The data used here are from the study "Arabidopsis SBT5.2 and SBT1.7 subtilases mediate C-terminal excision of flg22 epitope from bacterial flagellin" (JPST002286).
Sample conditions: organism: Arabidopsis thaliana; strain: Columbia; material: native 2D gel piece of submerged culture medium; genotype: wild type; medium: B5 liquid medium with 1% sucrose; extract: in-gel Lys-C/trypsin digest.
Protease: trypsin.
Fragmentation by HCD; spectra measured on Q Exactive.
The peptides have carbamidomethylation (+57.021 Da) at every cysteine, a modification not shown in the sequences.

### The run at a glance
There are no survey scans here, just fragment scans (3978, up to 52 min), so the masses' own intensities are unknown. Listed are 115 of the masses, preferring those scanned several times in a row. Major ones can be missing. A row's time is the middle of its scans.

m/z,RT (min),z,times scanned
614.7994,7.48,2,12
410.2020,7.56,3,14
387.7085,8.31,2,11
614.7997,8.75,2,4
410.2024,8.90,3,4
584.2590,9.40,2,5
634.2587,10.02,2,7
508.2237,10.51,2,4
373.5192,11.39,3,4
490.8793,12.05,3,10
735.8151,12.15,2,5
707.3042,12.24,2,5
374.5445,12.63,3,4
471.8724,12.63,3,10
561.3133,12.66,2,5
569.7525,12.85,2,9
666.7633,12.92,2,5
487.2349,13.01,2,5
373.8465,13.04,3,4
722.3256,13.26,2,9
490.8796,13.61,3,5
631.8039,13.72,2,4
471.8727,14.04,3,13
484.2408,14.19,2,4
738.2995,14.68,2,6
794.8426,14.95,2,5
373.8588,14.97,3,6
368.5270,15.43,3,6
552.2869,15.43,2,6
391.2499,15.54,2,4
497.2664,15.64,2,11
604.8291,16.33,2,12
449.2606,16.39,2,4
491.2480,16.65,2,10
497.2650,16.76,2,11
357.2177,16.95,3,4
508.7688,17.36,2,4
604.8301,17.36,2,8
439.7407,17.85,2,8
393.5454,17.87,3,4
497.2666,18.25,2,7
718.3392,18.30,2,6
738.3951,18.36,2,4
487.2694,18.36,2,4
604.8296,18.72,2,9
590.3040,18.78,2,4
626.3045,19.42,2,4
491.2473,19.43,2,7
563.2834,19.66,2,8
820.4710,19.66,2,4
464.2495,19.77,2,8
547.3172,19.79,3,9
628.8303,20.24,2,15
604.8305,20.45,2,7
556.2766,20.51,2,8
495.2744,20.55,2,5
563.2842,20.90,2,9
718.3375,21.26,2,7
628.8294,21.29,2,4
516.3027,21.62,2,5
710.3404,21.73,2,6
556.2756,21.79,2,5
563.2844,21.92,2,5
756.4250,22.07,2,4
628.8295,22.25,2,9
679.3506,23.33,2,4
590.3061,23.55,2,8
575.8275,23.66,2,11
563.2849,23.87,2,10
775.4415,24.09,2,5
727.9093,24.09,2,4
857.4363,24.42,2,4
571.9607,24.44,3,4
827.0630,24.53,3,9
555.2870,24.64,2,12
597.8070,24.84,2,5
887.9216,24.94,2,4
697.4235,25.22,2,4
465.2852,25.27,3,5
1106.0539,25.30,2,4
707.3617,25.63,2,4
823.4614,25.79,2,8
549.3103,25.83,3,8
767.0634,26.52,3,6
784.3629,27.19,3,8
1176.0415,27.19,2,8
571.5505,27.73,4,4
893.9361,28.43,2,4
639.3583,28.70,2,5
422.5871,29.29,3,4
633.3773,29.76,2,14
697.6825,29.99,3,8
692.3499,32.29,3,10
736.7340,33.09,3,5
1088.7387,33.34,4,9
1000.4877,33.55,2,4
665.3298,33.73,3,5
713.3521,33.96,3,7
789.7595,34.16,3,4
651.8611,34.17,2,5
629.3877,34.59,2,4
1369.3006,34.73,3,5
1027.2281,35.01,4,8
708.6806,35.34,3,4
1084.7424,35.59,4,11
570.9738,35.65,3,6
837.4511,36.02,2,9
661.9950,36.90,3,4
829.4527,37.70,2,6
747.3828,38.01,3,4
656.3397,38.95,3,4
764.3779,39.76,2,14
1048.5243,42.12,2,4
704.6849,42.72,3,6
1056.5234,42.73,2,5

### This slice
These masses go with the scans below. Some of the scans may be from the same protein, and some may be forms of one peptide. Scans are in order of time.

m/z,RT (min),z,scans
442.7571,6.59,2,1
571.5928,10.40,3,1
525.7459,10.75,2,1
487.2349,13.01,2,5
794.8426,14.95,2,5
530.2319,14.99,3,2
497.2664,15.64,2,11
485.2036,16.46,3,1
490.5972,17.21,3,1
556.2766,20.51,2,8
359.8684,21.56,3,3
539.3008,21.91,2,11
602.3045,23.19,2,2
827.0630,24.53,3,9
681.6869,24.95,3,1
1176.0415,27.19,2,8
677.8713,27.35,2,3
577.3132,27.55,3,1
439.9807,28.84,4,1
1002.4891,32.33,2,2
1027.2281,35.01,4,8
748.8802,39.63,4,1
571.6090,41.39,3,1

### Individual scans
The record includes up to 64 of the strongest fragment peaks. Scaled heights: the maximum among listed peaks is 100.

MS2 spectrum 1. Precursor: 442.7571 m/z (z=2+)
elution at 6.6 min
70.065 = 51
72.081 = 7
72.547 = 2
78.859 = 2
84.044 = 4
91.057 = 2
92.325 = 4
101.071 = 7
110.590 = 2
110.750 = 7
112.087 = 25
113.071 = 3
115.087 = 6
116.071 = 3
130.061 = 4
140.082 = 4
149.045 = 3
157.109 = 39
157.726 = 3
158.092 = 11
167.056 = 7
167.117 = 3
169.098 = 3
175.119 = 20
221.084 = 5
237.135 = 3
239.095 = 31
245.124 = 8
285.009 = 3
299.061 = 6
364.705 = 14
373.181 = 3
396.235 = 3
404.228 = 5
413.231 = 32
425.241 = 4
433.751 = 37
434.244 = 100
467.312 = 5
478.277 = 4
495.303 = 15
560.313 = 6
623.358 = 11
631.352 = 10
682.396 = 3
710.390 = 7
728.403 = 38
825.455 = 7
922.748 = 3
Best match: RPAAVQSR - 99%
Protein: Endochitinase At2g43620 (At2g43620, O22841, Arabidopsis thaliana) (or a close relative)
Annotation:
  434.244 prec-NH3^2
  70.065 immonium P
  157.109 y1-H2O
  728.403 y7
  433.751 prec-H2O^2
  112.087 immonium R-NH3
  175.119 y1
  495.303 b5
  364.705 y7^2
  623.358 b6
  158.092 y1-NH3
  631.352 y6
  245.124 y2-NH3
  72.081 immonium V
  101.071 immonium Q
  710.390 b7
  560.313 y5
  84.044 immonium Q-NH3
  478.277 b5-NH3
  373.181 y3-NH3
  237.135 b2-NH3
  396.235 b4
  682.396 a7
  169.098 internal-PA

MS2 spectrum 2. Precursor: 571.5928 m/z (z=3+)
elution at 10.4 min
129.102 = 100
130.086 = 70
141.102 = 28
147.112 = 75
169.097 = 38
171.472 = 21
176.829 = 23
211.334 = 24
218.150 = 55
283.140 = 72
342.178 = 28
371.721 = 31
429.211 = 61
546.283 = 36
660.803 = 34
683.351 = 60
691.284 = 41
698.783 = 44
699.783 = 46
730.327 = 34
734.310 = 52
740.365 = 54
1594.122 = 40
Best match: GGKQWDDGADHDNVAK - 90%
Protein: Jacalin-related lectin 10 (JAL10, Q8GWI7, Arabidopsis thaliana)
Annotation:
  129.102 y1-H2O
  147.112 y1
  130.086 y1-NH3
  683.351 y6
  218.150 y2
  698.783 b13^2
  546.283 y5
  342.178 y6^2

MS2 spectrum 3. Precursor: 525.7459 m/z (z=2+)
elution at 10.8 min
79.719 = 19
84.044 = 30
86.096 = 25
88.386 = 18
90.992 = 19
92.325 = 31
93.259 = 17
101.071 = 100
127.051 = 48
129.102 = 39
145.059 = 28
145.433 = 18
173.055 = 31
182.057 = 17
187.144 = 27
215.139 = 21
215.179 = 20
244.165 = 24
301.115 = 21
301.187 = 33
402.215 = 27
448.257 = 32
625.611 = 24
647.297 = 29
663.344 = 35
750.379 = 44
Best match: GDQSSQFGPK - 99%
Protein: Alpha-L-fucosidase 1 (FUC1, Q8GW72, Arabidopsis thaliana)
Annotation:
  101.071 immonium Q
  750.379 y7
  129.102 y1-H2O
  663.344 y6
  301.187 y3
  448.257 y4
  173.055 b2
  84.044 immonium Q-NH3
  145.059 a2
  244.165 y2
  301.115 b3

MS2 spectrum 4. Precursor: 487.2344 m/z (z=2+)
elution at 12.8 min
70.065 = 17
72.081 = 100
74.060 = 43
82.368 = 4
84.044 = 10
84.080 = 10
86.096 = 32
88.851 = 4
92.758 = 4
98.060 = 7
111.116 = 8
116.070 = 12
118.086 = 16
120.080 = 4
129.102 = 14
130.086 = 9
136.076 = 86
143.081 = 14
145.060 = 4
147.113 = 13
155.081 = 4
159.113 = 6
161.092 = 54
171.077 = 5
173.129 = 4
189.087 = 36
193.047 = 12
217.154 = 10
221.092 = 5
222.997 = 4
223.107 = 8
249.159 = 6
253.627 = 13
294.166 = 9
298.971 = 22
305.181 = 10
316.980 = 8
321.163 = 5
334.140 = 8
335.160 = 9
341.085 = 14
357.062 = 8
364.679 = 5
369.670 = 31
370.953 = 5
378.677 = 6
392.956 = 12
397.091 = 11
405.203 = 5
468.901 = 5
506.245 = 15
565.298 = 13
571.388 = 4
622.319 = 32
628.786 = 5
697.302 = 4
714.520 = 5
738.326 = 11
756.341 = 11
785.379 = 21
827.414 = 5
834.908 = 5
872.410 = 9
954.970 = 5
Best match: TSYGPYGTK - 99%
Protein: Jacalin-related lectin 34 (JAL34, O04310, Arabidopsis thaliana)
Annotation:
  136.076 immonium Y
  161.092 a2
  74.060 a1
  189.087 b2
  622.319 y6
  785.379 y7
  70.065 immonium P
  129.102 y1-H2O
  565.298 y5
  147.113 y1
  305.181 y3
  84.080 immonium K-NH3
  872.410 y8
  130.086 y1-NH3
  334.140 b3-H2O
  171.077 b2-H2O

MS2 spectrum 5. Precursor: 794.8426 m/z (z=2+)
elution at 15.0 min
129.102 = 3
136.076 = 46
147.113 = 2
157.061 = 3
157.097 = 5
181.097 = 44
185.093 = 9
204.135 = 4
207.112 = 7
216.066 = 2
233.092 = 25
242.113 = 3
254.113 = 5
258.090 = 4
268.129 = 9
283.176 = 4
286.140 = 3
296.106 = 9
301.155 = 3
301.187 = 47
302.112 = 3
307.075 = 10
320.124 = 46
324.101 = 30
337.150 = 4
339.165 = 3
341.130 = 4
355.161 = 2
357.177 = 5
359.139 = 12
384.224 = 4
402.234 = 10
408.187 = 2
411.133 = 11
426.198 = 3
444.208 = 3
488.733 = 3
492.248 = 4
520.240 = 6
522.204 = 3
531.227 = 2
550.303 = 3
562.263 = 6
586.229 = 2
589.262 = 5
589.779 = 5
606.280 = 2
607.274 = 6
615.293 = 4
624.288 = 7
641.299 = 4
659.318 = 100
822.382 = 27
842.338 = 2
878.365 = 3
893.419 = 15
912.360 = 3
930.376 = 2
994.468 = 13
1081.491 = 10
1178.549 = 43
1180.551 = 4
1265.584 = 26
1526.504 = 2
Best match: YCSPSTAYPCTPGK - 99%
Protein: Endochitinase At2g43620 (At2g43620, O22841, Arabidopsis thaliana)
Annotation:
  659.318 y6
  301.187 y3
  136.076 immonium Y
  1178.549 y11
  324.101 b2
  822.382 y7
  1265.584 y12
  893.419 y8
  994.468 y9
  359.139 internal-PCT
  411.133 b3
  402.234 y4
  1081.491 y10
  296.106 a2
  185.093 internal-SP
  268.129 internal-PST-H2O
  624.288 y12-H2O^2
  520.240 internal-PSTAY
  562.263 y5
  357.177 internal-PSTA
  157.097 internal-SP-CO
  589.779 y11^2
  258.090 internal-PC
  204.135 y2
  384.224 y4-H2O
  283.176 y3-H2O
  341.130 internal-PCT-H2O
  522.204 internal-YPCT
  286.140 internal-PST
  129.102 y1-H2O
  912.360 b8-H2O
  488.733 y9-H2O^2
  147.113 y1

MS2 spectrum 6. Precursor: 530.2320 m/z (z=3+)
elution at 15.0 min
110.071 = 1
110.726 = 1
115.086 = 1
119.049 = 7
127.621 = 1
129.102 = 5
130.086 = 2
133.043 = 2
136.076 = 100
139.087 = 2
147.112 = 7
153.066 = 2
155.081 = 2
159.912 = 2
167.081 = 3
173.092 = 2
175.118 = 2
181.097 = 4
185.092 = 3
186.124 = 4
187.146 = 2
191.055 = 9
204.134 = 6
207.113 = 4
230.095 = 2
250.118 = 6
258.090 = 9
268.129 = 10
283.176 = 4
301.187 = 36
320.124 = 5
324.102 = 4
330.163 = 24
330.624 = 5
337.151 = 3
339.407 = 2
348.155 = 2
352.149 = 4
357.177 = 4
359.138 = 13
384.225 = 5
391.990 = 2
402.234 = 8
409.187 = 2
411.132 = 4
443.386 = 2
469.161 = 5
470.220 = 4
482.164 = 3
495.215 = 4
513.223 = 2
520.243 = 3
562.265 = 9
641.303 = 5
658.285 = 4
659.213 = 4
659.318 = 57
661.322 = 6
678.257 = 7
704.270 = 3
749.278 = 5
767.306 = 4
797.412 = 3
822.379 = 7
Same neutral mass as scan 5, at another charge and at about the same time. The peaks in common include that scan's b3, y1, y2, y3, y4, y5, y6 and y7.
Best match: YCSPSTAYPCTPGK - 99%
Protein: Endochitinase At2g43620 (At2g43620, O22841, Arabidopsis thaliana)
Annotation:
  136.076 immonium Y
  659.318 y6
  301.187 y3
  330.163 y6^2
  359.138 internal-PCT
  258.090 internal-PC
  562.265 y5
  402.234 y4
  822.379 y7
  678.257 b6-H2O
  147.112 y1
  204.134 y2
  384.225 y4-H2O
  129.102 y1-H2O
  641.303 y6-H2O
  357.177 internal-PSTA
  186.124 y2-H2O
  767.306 b7
  283.176 y3-H2O
  411.132 b3
  324.102 b2
  167.081 internal-SP-H2O
  185.092 internal-SP
  520.243 internal-PSTAY
  173.092 internal-TA
  130.086 y1-NH3
  133.043 immonium C(cam)
  230.095 internal-PC-CO
  155.081 internal-PG

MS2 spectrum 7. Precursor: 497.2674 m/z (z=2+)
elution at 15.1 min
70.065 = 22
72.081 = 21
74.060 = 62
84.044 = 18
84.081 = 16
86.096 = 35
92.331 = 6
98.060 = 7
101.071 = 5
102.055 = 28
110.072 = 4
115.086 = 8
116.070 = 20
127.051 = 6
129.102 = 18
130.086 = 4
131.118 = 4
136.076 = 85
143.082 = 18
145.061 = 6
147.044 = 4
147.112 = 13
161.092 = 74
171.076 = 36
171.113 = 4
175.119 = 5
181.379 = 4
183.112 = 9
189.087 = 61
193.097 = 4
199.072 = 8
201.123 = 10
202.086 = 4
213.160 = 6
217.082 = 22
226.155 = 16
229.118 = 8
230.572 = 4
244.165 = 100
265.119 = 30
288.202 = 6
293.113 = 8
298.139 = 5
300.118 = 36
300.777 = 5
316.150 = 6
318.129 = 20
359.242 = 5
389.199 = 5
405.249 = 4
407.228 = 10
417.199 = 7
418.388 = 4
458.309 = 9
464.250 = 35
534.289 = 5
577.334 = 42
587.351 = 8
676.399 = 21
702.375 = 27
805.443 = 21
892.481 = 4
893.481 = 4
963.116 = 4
Best match: TSEVIGYPK - 99%
Protein: Jacalin-related lectin 10 (JAL10, Q8GWI7, Arabidopsis thaliana) (or a close relative)
Annotation:
  244.165 y2
  136.076 immonium Y
  161.092 a2
  74.060 a1
  189.087 b2
  577.334 y5
  171.076 b2-H2O
  300.118 b3-H2O
  86.096 immonium L/I
  464.250 y4
  102.055 immonium E
  70.065 immonium P
  217.082 internal-SE
  676.399 y6
  805.443 y7
  72.081 immonium V
  318.129 b3
  129.102 y1-H2O
  84.044 immonium E-H2O
  84.081 immonium K-NH3
  226.155 y2-H2O
  147.112 y1
  201.123 internal-EV-CO
  407.228 y3
  229.118 internal-EV
  199.072 internal-SE-H2O
  417.199 b4
  316.150 internal-SEV
  213.160 internal-VI
  298.139 internal-SEV-H2O
  893.481 y8 isotope
  892.481 y8
  130.086 y1-NH3
  171.113 internal-IG

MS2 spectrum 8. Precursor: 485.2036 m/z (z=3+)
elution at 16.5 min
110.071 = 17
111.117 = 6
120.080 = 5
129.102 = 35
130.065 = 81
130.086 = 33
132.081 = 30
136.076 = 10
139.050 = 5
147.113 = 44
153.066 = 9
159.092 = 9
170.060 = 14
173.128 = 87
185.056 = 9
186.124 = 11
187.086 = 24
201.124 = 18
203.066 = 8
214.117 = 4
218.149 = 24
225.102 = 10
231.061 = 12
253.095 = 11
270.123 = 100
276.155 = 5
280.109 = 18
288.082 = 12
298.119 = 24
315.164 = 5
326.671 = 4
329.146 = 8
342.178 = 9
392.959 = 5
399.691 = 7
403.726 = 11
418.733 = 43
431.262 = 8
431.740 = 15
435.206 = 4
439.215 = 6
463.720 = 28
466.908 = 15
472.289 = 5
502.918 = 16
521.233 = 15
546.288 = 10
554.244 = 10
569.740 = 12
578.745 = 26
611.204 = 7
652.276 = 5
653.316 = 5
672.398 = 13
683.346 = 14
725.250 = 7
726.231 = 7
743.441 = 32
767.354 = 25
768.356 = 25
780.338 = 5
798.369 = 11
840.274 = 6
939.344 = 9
Against scan 2, the neutral mass is about 259.17 Da lighter. Shared peaks include scan 2's y1, y2, y5, y6 and y6^2.
Best match: (pyro)-QWDDGADHDNVAK - 99%
Protein: Jacalin-related lectin 10 (JAL10, Q8GWI7, Arabidopsis thaliana)
Annotation:
  270.123 a2
  147.113 y1
  129.102 y1-H2O
  130.086 y1-NH3
  463.720 y9^2
  578.745 y11^2
  298.119 b2
  218.149 y2
  201.124 y2-NH3
  280.109 b2-H2O
  110.071 immonium H
  521.233 y10^2
  683.346 y6
  288.082 internal-DDG
  569.740 y11-H2O^2
  798.369 y7
  546.288 y5
  159.092 immonium W
  342.178 y6^2
  329.146 internal-DNV
  431.262 y4
  399.691 y7^2
  435.206 y8^2
Looks chimeric with: SINVDYEK/2 at m/z 484.24, with y2 276.155, b3 315.164, y3 439.215, y4 554.244, y5 653.316, y6 767.354

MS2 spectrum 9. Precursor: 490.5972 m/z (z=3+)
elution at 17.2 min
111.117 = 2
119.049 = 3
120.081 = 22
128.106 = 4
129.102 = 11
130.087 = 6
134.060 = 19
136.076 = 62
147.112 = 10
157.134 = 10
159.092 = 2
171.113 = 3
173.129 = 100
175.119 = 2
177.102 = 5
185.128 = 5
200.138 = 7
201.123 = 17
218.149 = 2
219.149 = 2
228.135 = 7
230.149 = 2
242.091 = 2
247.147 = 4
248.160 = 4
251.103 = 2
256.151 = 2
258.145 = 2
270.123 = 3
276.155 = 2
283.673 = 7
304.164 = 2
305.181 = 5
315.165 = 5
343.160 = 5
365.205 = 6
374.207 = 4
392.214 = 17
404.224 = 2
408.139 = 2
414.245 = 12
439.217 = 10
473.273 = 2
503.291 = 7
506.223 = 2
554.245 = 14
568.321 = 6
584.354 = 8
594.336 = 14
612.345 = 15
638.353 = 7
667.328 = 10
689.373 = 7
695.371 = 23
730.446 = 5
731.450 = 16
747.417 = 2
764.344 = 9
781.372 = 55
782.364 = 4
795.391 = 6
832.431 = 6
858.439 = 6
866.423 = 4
Best match: GRISPTYGFVSGTK - 99%
Protein: Jacalin-related lectin 10 (JAL10, Q8GWI7, Arabidopsis thaliana)
Annotation:
  136.076 immonium Y
  695.371 y7
  120.081 immonium F
  392.214 y4
  612.345 b6
  594.336 b6-H2O
  414.245 b4
  129.102 y1-H2O
  147.112 y1
  584.354 a6
  638.353 y6
  130.087 y1-NH3
  858.439 y8
  832.431 b8
  305.181 y3
  247.147 b5-H2O^2
  248.160 y2
  473.273 y5-H2O
  230.149 y2-H2O
  256.151 b5^2
  304.164 internal-GFV
Looks chimeric with: SINIDYEK/2 at m/z 491.25, with b2 201.123, y2 276.155, b3 315.165, y3 439.217, y4 554.245, y5 667.328, y6 781.372

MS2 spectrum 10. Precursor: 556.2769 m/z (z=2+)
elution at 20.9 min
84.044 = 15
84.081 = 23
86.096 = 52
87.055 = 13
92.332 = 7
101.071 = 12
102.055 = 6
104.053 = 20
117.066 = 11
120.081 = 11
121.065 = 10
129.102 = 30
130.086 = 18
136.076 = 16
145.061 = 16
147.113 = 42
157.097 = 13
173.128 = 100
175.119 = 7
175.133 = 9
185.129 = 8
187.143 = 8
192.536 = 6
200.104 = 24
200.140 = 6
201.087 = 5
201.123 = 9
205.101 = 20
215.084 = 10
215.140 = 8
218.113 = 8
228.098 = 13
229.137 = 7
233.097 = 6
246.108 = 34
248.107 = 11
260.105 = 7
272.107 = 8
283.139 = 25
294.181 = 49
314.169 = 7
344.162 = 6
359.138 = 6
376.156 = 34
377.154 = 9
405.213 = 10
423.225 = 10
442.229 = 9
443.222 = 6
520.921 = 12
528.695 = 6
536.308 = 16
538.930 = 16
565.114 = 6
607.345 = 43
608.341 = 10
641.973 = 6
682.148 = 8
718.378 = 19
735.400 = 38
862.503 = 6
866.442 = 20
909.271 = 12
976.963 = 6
Best match: SGTMQALEFK - 99%
Protein: Jacalin-related lectin 10 (JAL10, Q8GWI7, Arabidopsis thaliana)
Annotation:
  86.096 immonium L/I
  294.181 y2
  607.345 y5
  147.113 y1
  735.400 y6
  246.108 b3
  129.102 y1-H2O
  200.104 internal-QA
  84.081 immonium K-NH3
  104.053 immonium M
  866.442 y7
  205.101 internal-TM-CO
  718.378 y6-NH3
  130.086 y1-NH3
  145.061 b2
  536.308 y4
  84.044 immonium E-H2O
  228.098 b3-H2O
  101.071 immonium Q
  120.081 immonium F
  117.066 a2
  423.225 y3
  215.084 internal-TM-H2O
  405.213 y3-H2O
  442.229 internal-QALE
  185.129 internal-AL
  218.113 a3
  260.105 internal-MQ
  314.169 internal-ALE
  102.055 immonium E
  233.097 internal-TM
  359.138 b4-H2O

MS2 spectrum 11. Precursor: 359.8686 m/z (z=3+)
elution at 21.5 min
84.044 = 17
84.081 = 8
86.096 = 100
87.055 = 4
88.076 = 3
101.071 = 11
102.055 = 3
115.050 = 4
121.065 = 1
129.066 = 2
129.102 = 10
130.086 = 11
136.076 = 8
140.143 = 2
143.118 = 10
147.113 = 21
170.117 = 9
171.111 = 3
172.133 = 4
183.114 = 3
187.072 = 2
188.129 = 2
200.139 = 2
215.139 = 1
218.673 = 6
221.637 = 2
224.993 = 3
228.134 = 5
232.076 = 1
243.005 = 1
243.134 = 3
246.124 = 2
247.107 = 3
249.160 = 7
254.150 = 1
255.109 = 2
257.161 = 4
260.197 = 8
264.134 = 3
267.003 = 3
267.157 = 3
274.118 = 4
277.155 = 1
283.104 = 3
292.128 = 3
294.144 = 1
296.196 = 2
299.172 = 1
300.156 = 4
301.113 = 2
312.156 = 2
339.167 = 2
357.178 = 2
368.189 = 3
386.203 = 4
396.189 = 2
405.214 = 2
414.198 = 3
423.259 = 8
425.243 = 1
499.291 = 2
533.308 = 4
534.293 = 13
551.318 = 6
Best match: GGLEGIQYIK - 99%
Protein: Jacalin-related lectin 10 (JAL10, Q8GWI7, Arabidopsis thaliana) (or a close relative)
Annotation:
  86.096 immonium L/I
  147.113 y1
  84.044 immonium E-H2O
  534.293 y4-NH3
  101.071 immonium Q
  130.086 y1-NH3
  129.102 y1-H2O
  143.118 internal-GL-CO
  84.081 immonium K-NH3
  136.076 immonium Y
  423.259 y3
  260.197 y2
  249.160 internal-YI-CO
  551.318 y4
  228.134 b3
  533.308 y4-H2O
  386.203 a5
  300.156 internal-GLE
  87.055 a2
  115.050 b2
  171.111 internal-GL
  414.198 b5
  243.134 internal-LE
  102.055 immonium E
  264.134 internal-QY-CO
  292.128 internal-QY
  339.167 b4-H2O
  357.178 b4
  405.214 internal-IQY
  200.139 a3
  396.189 b5-H2O
  187.072 internal-EG
  299.172 internal-GIQ
  215.139 internal-LE-CO
  277.155 internal-YI

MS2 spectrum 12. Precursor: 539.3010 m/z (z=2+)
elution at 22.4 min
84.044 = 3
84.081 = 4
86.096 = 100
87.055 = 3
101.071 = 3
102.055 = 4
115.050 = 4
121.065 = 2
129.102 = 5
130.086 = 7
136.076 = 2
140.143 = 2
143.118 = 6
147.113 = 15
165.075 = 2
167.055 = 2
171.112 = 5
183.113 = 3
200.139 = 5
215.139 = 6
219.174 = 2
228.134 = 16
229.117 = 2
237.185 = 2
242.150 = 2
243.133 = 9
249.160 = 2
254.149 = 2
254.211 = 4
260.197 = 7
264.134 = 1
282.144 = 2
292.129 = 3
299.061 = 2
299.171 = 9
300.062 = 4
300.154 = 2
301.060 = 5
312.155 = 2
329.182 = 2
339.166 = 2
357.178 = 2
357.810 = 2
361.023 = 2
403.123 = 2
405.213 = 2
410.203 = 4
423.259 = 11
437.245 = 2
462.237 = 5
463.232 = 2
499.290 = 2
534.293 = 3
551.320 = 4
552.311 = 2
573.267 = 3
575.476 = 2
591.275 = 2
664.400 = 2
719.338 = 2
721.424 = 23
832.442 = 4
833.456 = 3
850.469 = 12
Same neutral mass as scan 11, in a different charge state. Recurring here: that scan's b2, b3, b4, y1, y2, y3 and y4.
Best match: GGLEGIQYIK - 99%
Protein: Jacalin-related lectin 10 (JAL10, Q8GWI7, Arabidopsis thaliana) (or a close relative)
Annotation:
  86.096 immonium L/I
  721.424 y6
  228.134 b3
  147.113 y1
  850.469 y7
  423.259 y3
  243.133 internal-LE
  299.171 internal-GIQ
  130.086 y1-NH3
  260.197 y2
  143.118 internal-GL-CO
  215.139 internal-LE-CO
  462.237 internal-GIQY
  200.139 a3
  171.112 internal-GL
  129.102 y1-H2O
  551.320 y4
  84.081 immonium K-NH3
  102.055 immonium E
  115.050 b2
  101.071 immonium Q
  87.055 a2
  292.129 internal-QY
  534.293 y4-NH3
  84.044 immonium E-H2O
  329.182 a4
  242.150 internal-IQ
  405.213 internal-IQY
  664.400 y5
  357.178 b4
  136.076 immonium Y
  300.154 internal-GLE
  339.166 b4-H2O
  282.144 internal-GLE-H2O
  264.134 internal-QY-CO

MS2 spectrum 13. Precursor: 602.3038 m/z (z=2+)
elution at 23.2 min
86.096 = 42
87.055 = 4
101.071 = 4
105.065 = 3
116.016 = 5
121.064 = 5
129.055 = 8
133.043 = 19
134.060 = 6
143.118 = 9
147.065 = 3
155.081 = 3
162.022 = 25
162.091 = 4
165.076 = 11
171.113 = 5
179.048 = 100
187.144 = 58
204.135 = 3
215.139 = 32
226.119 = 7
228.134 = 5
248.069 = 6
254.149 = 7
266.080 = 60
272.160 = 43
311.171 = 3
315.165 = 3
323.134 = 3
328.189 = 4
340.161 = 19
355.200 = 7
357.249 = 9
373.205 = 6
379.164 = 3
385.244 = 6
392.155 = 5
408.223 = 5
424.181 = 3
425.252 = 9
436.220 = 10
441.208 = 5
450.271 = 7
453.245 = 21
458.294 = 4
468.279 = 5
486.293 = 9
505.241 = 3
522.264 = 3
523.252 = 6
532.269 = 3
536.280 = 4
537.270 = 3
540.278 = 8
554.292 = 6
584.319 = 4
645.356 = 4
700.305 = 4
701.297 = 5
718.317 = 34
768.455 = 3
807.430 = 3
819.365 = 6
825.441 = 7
Best match: TLGITPGANLSC - 99%
Protein: Endochitinase At2g43620 (At2g43620, O22841, Arabidopsis thaliana)
Annotation:
  179.048 y1
  266.080 y2
  187.144 a2
  272.160 b3
  86.096 immonium L/I
  718.317 y7
  215.139 b2
  453.245 internal-PGANL
  340.161 internal-PGAN
  133.043 immonium C(cam)
  486.293 b5
  357.249 a4
  143.118 internal-LG-CO
  540.278 internal-PGANLS
  254.149 b3-H2O
  825.441 b9
  226.119 internal-PGA
  248.069 y2-H2O
  385.244 b4
  819.365 y8
  171.113 internal-LG
  228.134 internal-NL
  468.279 b5-H2O
  701.297 y7-NH3
  87.055 immonium N
  700.305 y7-H2O
  458.294 a5
  807.430 b9-H2O
  379.164 y3
  315.165 internal-NLS
  155.081 internal-PG

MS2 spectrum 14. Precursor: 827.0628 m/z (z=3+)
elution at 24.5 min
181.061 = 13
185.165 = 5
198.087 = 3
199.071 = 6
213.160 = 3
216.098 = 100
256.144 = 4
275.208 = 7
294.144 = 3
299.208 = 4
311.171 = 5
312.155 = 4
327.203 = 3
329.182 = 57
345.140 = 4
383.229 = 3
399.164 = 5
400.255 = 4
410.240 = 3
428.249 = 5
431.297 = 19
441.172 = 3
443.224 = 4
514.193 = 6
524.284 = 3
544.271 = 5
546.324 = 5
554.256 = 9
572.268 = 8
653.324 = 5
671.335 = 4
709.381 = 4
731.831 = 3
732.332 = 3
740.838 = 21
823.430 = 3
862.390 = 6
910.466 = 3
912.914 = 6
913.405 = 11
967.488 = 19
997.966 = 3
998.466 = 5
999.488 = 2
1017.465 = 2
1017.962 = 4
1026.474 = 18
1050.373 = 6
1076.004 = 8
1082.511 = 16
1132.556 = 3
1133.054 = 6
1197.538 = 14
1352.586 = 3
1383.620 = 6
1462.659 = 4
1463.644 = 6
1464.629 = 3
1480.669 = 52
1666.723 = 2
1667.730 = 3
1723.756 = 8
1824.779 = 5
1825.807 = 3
Best match: SQLVGGLTGGEPWDDGSNYDGVKK - 99%
Protein: Jacalin-related lectin 10 (JAL10, Q8GWI7, Arabidopsis thaliana)
Annotation:
  216.098 b2
  329.182 b3
  1480.669 y13
  740.838 y13^2
  431.297 y4
  967.488 y9
  1026.474 y20^2
  1082.511 y10
  1197.538 y11
  1723.756 y16
  1076.004 y21^2
  275.208 y2
  862.390 y16^2
  514.193 internal-PWDD
  912.914 y17^2
  1383.620 y12
  1463.644 y13-NH3
  199.071 b2-NH3
  1133.054 y22^2 isotope
  428.249 b4
  185.165 internal-LV-CO
  546.324 y5
  399.164 internal-PWD
  311.171 b3-H2O
  998.466 y19^2 isotope
  312.155 b3-NH3
  1017.962 y20-NH3^2
  709.381 y6
  1462.659 y13-H2O
  345.140 internal-TGGE
  400.255 a4
  823.430 y7
  732.332 y13-NH3^2
  910.466 y8
  997.966 y19^2
  1132.556 y22^2
  198.087 b2-H2O
  1667.730 y15 isotope
  410.240 b4-H2O
  524.284 b6-H2O
  213.160 internal-LV
  731.831 y13-H2O^2
  327.203 internal-LVGG
  1017.465 y20-H2O^2
  1666.723 y15

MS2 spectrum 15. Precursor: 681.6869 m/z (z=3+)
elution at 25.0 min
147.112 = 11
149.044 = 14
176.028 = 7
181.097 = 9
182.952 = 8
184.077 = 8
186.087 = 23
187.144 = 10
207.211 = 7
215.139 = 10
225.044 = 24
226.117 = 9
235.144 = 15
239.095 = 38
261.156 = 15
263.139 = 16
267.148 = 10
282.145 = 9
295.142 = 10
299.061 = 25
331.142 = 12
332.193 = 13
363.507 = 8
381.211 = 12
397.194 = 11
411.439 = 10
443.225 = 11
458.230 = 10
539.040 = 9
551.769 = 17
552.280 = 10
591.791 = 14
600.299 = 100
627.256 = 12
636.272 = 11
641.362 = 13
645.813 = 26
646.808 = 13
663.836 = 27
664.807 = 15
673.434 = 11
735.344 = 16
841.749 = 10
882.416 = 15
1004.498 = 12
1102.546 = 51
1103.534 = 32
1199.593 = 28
Best match: unidentified

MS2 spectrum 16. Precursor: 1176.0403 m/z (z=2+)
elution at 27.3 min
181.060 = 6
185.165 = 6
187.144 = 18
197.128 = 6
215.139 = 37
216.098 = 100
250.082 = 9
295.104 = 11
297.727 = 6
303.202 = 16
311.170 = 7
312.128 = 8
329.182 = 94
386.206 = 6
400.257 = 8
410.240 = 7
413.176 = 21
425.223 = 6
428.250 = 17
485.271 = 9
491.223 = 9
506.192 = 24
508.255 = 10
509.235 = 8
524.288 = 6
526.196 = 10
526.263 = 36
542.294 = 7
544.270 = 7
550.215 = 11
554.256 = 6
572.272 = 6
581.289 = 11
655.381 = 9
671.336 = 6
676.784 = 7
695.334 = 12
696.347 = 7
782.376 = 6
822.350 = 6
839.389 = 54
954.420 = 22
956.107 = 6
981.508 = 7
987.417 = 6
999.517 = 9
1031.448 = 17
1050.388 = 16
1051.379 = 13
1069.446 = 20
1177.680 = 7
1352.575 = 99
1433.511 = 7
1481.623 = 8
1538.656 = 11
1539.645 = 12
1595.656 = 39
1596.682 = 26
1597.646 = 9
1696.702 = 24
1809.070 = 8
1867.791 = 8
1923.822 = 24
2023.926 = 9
Against scan 14, this peptide measures about 128.10 Da lighter. The peaks in common include that scan's b2, b3 and b4. Moved by the same mass: that scan's y4 to 303.202 (y3 here), y6 to 581.289 (y5 here), y7 to 695.334 (y6 here), y8 to 782.376 (y7 here), y9 to 839.389 (y8 here).
Best match: SQLVGGLTGGEPWDDGSNYDGVK - 99%
Protein: Jacalin-related lectin 10 (JAL10, Q8GWI7, Arabidopsis thaliana)
Annotation:
  216.098 b2
  1352.575 y12
  329.182 b3
  839.389 y8
  1595.656 y15
  215.139 internal-LT
  1696.702 y16
  1923.822 y19
  954.420 y9
  1069.446 y10
  187.144 internal-LT-CO
  428.250 b4
  303.202 y3
  695.334 y6
  581.289 y5
  1538.656 y14
  485.271 b5
  655.381 b7
  999.517 b11
  400.257 a4
  1481.623 y13
  311.170 b3-H2O
  676.784 y12^2
  542.294 b6
  981.508 b11-H2O
  410.240 b4-H2O
  197.128 internal-LT-H2O
  782.376 y7
  822.350 y8-NH3
  524.288 b6-H2O

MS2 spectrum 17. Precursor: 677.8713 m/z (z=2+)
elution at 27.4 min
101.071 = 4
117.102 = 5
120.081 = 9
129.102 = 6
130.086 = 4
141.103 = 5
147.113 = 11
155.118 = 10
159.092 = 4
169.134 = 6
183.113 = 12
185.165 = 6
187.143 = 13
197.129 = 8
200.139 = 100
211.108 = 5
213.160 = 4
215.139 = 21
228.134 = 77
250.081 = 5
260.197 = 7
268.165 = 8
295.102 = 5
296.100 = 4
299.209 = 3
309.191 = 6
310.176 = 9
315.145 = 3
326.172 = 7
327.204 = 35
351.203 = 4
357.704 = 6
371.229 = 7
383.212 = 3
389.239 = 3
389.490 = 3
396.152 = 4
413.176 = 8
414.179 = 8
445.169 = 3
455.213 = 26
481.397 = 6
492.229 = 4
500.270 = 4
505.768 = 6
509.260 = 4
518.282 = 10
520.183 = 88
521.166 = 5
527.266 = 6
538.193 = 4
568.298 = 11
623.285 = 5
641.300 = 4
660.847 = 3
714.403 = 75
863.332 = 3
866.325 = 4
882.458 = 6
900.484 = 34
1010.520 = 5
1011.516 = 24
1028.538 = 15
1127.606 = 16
Best match: NLVQWPVEEIK - 99%
Protein: Acid beta-fructofuranosidase 3, vacuolar (BFRUCT3, Q43348, Arabidopsis thaliana) (or a close relative)
Annotation:
  200.139 a2
  228.134 b2
  714.403 y6
  327.204 b3
  900.484 y7
  455.213 internal-PVEE
  1011.516 y8-NH3
  1127.606 y9
  1028.538 y8
  568.298 internal-PVEEI
  147.113 y1
  518.282 y4
  310.176 b3-NH3
  197.129 internal-PV
  326.172 internal-PVE
  371.229 y3-H2O
  260.197 y2
  309.191 b3-H2O
  129.102 y1-H2O
  169.134 internal-PV-CO
  185.165 internal-LV-CO
  357.704 y6^2
  505.768 y8-H2O^2
  211.108 b2-NH3
  159.092 immonium W
  130.086 y1-NH3
  101.071 immonium Q
  213.160 internal-LV
  500.270 y4-H2O
  299.209 a3
  315.145 internal-QW
  389.239 y3

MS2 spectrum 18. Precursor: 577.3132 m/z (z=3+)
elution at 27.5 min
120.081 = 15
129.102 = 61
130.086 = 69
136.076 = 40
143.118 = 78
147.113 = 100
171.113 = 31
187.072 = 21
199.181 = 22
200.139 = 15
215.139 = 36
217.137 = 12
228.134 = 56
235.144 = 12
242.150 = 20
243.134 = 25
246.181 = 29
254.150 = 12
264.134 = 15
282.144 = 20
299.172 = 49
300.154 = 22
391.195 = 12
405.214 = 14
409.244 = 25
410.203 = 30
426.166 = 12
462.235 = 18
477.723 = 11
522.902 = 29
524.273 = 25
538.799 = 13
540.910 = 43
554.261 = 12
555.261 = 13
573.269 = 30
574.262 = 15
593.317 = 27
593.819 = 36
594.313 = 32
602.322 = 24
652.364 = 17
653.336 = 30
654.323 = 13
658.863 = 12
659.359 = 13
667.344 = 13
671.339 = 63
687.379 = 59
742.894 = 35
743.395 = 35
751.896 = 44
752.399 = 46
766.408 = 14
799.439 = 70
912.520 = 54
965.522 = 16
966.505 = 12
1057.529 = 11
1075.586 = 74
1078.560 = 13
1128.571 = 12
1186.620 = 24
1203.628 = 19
Compared with scan 12, the neutral mass is about 652.33 Da heavier. Recurring here: that scan's b3 and y1. Shifted by that mass: scan 12's y2 to 912.520 (y7 here), y3 to 1075.586 (y8 here), y4 to 1203.628 (y9 here).
Best match: GGLEGIQYIKFDYVK - 90%
Protein: Jacalin-related lectin 10 (JAL10, Q8GWI7, Arabidopsis thaliana) (or a close relative)
Annotation:
  147.113 y1
  143.118 internal-GL-CO
  1075.586 y8
  799.439 y6
  130.086 y1-NH3
  671.339 y5
  129.102 y1-H2O
  687.379 y11^2
  228.134 b3
  912.520 y7
  299.172 internal-GIQ
  752.399 y12^2 isotope
  751.896 y12^2
  136.076 immonium Y
  215.139 internal-LE-CO
  593.819 y9-NH3^2
  743.395 y12-NH3^2
  742.894 y12-H2O^2
  171.113 internal-GL
  653.336 y5-H2O
  246.181 y2
  593.317 y9-H2O^2
  243.134 internal-LE
  409.244 y3
  524.273 y4
  1186.620 y9-NH3
  602.322 y9^2
  300.154 internal-GLE
  187.072 internal-EG
  242.150 internal-IQ
  282.144 internal-GLE-H2O
  1203.628 y9
  462.235 internal-GIQY
  120.081 immonium F
  200.139 a3
  405.214 internal-IQY
  654.323 y5-NH3
  658.863 y10^2
  426.166 internal-FDY
  391.195 internal-KFD
  554.261 internal-KFDY

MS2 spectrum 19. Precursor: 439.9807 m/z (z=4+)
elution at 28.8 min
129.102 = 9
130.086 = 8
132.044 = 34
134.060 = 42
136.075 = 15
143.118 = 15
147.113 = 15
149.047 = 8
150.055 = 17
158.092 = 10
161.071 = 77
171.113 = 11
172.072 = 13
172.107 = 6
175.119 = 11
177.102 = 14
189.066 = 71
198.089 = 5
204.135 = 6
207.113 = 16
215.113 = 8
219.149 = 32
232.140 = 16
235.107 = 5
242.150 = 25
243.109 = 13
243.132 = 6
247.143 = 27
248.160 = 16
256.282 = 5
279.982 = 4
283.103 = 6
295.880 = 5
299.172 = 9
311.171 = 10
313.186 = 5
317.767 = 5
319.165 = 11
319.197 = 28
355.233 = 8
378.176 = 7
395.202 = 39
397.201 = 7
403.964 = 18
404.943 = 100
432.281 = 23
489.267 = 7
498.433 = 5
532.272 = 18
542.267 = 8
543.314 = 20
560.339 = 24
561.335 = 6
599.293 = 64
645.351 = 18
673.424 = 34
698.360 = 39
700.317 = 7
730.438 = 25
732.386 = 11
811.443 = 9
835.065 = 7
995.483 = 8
Best match: FVLESQGNAIVGFYGR - 99%
Protein: Jacalin-related lectin 10 (JAL10, Q8GWI7, Arabidopsis thaliana) (or a close relative)
Annotation:
  599.293 y5
  395.202 y3
  698.360 y6
  219.149 a2
  247.143 b2
  232.140 y2
  136.075 immonium Y
  243.109 internal-GNA
  175.119 y1
  158.092 y1-NH3
  811.443 y7
  299.172 internal-NAI
  542.267 y4
  215.113 y2-NH3
  378.176 y3-NH3
  489.267 b4

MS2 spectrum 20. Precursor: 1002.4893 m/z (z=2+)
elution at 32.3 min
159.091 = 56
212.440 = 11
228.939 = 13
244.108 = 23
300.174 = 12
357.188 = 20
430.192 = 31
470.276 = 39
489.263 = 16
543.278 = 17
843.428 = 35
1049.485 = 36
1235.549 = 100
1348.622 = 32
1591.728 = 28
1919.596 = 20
Best match: ILWGWIGESDSEAADVQK - 90%
Protein: Acid beta-fructofuranosidase 3, vacuolar (BFRUCT3, Q43348, Arabidopsis thaliana)
Annotation:
  1235.549 y12
  159.091 immonium W
  470.276 b4
  1049.485 y10
  1348.622 y13
  1591.728 y15
  244.108 internal-WG
  543.278 y5-NH3
  489.263 y4
  300.174 internal-LW

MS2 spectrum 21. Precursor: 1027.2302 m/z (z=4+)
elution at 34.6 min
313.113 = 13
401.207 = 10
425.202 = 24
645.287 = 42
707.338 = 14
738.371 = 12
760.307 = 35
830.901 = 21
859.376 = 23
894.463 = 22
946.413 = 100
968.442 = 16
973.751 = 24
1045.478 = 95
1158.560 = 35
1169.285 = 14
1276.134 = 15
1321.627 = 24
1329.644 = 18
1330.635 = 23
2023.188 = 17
Best match: TIDASIHGVSGSGFTQTFEIDYQNSEYIVSVDGYYDK - 90%
Protein: Jacalin-related lectin 10 (JAL10, Q8GWI7, Arabidopsis thaliana)
Annotation:
  946.413 y8
  1045.478 y9
  645.287 y5
  1158.560 y10
  760.307 y6
  1321.627 y11
  425.202 y3
  859.376 y7
  894.463 b9
  1329.644 b14
  968.442 b19^2
  738.371 b7
  401.207 b4

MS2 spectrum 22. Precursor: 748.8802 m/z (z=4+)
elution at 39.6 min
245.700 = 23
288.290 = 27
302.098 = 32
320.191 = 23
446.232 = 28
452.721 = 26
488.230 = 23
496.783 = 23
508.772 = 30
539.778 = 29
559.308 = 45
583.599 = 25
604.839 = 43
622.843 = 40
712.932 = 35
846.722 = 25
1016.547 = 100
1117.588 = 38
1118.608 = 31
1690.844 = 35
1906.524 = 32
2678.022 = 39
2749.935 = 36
Best match: GALGPFGFSVLADEGLSEQTPVYFYVTK - 60%
Protein: Acid beta-fructofuranosidase 3, vacuolar (BFRUCT3, Q43348, Arabidopsis thaliana), if the peptide is right
Annotation:
  1016.547 y8
  559.308 y9^2
  1117.588 b12
  302.098 internal-DEG
  508.772 y8^2

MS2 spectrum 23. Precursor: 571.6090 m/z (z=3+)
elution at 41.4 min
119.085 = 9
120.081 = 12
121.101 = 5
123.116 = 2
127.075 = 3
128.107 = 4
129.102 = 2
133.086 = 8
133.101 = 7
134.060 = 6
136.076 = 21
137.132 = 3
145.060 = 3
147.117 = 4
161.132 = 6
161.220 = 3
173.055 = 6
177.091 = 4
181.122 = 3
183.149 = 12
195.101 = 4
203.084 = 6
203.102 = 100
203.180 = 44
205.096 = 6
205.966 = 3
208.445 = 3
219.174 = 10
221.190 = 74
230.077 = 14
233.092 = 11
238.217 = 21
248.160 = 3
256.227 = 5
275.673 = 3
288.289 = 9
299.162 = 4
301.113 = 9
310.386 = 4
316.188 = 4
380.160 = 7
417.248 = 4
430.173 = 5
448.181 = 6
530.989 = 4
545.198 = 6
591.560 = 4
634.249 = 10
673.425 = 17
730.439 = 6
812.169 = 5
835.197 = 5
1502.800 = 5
Best match: DGGAFDAIGVYFSPIPS - 90%
Protein: Jacalin-related lectin 10 (JAL10, Q8GWI7, Arabidopsis thaliana)
Annotation:
  203.102 y2
  136.076 immonium Y
  230.077 b3
  120.081 immonium F
  634.249 b7
  301.113 b4
  173.055 b2
  545.198 b6-H2O
  448.181 b5
  430.173 b5-H2O
  316.188 y3
  145.060 a2

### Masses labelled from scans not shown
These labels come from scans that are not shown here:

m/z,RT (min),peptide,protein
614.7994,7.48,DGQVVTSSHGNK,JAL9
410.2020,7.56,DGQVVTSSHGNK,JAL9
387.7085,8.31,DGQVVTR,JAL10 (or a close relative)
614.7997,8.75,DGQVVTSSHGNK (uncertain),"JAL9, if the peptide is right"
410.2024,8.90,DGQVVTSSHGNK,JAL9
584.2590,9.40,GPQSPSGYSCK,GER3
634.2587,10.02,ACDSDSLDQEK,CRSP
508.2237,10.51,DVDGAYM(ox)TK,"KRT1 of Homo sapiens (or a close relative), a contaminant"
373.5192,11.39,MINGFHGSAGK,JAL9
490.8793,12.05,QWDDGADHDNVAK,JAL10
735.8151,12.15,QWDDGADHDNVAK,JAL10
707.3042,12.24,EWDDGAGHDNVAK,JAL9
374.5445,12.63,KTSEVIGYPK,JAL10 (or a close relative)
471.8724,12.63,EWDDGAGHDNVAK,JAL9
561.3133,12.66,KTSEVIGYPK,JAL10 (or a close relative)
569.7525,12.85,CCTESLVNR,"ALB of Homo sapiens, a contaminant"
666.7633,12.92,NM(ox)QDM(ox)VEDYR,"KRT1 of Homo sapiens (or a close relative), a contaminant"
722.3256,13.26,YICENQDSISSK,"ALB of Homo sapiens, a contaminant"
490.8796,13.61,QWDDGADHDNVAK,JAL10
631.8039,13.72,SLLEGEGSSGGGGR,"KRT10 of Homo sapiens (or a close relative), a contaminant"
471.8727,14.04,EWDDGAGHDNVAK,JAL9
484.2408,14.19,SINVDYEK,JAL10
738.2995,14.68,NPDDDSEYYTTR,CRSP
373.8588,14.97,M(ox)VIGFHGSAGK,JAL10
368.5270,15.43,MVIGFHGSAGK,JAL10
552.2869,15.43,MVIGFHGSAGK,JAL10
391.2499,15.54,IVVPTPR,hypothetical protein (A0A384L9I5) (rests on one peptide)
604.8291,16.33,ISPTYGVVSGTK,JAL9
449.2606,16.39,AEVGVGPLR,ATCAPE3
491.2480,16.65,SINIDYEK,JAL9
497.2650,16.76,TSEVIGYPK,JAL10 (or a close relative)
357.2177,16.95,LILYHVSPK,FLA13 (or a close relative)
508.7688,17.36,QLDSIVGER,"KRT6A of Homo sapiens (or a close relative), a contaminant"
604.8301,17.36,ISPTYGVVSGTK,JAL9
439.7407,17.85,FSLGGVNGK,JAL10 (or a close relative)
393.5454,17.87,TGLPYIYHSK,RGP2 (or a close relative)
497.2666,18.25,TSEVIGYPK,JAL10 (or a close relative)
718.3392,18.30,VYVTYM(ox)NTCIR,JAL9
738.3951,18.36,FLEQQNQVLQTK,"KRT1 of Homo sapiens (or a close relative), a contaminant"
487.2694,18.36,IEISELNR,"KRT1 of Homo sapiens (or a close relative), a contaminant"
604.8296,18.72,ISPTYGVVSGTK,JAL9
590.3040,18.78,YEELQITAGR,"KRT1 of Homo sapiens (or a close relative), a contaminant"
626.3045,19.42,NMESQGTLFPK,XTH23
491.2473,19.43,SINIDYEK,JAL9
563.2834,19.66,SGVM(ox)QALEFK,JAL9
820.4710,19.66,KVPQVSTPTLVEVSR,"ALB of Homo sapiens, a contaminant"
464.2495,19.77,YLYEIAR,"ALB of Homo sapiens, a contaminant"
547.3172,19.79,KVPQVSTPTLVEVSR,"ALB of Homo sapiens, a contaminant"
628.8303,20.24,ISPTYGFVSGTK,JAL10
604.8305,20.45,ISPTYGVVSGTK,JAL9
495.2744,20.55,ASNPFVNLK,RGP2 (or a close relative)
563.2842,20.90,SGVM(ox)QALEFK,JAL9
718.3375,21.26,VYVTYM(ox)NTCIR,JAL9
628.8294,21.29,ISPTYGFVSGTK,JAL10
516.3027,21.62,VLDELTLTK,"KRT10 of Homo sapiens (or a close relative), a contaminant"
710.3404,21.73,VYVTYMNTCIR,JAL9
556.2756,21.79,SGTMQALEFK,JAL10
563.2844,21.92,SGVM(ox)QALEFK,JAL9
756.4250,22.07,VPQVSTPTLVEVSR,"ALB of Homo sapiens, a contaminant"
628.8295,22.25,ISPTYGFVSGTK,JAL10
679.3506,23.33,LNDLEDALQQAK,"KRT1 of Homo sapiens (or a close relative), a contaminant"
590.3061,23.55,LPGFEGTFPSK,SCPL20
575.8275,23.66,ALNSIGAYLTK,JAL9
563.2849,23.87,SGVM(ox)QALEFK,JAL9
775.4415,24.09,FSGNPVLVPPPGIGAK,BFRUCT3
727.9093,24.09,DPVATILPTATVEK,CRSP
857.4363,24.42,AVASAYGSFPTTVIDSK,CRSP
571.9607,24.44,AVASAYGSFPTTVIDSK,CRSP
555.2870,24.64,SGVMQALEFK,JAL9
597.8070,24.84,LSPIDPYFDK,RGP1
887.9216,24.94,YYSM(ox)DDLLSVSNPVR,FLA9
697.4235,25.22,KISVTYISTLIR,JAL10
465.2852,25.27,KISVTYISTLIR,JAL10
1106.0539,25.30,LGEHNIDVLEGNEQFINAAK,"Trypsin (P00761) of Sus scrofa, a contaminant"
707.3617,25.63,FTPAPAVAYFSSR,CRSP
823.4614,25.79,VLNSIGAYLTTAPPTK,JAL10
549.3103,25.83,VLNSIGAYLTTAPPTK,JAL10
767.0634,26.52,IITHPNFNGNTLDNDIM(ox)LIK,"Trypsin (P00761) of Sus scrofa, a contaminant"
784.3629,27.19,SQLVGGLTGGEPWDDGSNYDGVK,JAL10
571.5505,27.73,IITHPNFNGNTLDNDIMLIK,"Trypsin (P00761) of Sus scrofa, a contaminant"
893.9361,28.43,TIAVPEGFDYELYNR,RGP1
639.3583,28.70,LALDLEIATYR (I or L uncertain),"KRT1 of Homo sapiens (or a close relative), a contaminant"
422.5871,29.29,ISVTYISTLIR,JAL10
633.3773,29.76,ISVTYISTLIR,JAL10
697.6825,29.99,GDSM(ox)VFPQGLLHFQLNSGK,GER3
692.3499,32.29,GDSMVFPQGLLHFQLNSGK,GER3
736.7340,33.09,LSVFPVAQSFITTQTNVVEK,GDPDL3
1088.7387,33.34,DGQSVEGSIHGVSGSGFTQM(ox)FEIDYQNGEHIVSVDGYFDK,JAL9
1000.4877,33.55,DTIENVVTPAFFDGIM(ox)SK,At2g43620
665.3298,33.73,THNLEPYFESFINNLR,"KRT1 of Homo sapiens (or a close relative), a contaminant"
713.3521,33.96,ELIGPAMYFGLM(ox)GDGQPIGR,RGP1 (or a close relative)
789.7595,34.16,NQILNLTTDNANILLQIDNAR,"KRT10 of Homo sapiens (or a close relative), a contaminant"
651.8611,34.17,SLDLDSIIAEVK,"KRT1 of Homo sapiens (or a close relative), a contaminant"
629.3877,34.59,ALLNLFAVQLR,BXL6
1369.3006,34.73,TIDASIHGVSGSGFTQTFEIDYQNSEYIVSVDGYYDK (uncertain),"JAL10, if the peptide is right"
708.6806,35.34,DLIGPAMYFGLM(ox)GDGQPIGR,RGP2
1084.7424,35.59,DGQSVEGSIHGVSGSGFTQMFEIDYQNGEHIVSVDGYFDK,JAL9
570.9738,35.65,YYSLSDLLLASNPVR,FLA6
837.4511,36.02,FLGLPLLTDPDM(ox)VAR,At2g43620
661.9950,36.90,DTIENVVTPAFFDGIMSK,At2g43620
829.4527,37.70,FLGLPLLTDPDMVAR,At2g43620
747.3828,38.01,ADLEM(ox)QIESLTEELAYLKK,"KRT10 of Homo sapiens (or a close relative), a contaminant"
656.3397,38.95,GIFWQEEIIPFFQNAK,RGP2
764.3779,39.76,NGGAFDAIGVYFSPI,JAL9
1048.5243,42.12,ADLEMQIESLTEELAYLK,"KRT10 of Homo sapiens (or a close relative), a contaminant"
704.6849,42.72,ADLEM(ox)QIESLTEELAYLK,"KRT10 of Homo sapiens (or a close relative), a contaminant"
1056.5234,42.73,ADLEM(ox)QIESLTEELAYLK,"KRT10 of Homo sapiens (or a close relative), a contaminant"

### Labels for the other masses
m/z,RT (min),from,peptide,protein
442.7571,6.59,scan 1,RPAAVQSR,At2g43620 (or a close relative)
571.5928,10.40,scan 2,GGKQWDDGADHDNVAK,JAL10
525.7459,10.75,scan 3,GDQSSQFGPK,FUC1
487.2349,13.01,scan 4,TSYGPYGTK,JAL34
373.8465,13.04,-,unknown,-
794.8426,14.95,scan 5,YCSPSTAYPCTPGK,At2g43620
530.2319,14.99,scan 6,YCSPSTAYPCTPGK,At2g43620
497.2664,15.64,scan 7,TSEVIGYPK,JAL10 (or a close relative)
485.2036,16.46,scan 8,(pyro)-QWDDGADHDNVAK,JAL10
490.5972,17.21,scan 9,GRISPTYGFVSGTK,JAL10
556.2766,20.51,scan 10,SGTMQALEFK,JAL10
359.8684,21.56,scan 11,GGLEGIQYIK,JAL10 (or a close relative)
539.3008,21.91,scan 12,GGLEGIQYIK,JAL10 (or a close relative)
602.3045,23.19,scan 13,TLGITPGANLSC,At2g43620
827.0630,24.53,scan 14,SQLVGGLTGGEPWDDGSNYDGVKK,JAL10
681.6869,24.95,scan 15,unknown,-
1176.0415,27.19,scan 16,SQLVGGLTGGEPWDDGSNYDGVK,JAL10
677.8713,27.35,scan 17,NLVQWPVEEIK,BFRUCT3 (or a close relative)
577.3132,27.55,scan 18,GGLEGIQYIKFDYVK,JAL10 (or a close relative)
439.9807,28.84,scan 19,FVLESQGNAIVGFYGR,JAL10 (or a close relative)
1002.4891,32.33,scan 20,ILWGWIGESDSEAADVQK,BFRUCT3
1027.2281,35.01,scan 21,TIDASIHGVSGSGFTQTFEIDYQNSEYIVSVDGYYDK,JAL10
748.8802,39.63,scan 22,GALGPFGFSVLADEGLSEQTPVYFYVTK (uncertain),"BFRUCT3, if the peptide is right"
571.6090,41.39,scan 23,DGGAFDAIGVYFSPIPS,JAL10

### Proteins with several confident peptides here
- Scans 1, 5, 6 and 13: 3 peptides of Endochitinase At2g43620 (At2g43620, O22841, Arabidopsis thaliana). These scans cover residues 165-178, 255-262 and 272-283 of its 283 residues. 1 of the peptides could also come from a close relative.
- Scans 2, 7, 8, 9, 10, 11, 12, 14, 16, 18, 19, 21 and 23: 12 peptides of Jacalin-related lectin 10 (JAL10, Q8GWI7, Arabidopsis thaliana). These scans cover residues 33-48, 53-67, 71-117, 122-130, 171-194 and 269-315 of its 315 residues. 4 of the peptides could also come from a close relative.
- Scans 17 and 20: 2 peptides of Acid beta-fructofuranosidase 3, vacuolar (BFRUCT3, Q43348, Arabidopsis thaliana). These scans cover residues 387-404 and 425-435 of its 648 residues. 1 of the peptides could also come from a close relative. Scan 22 may belong here too.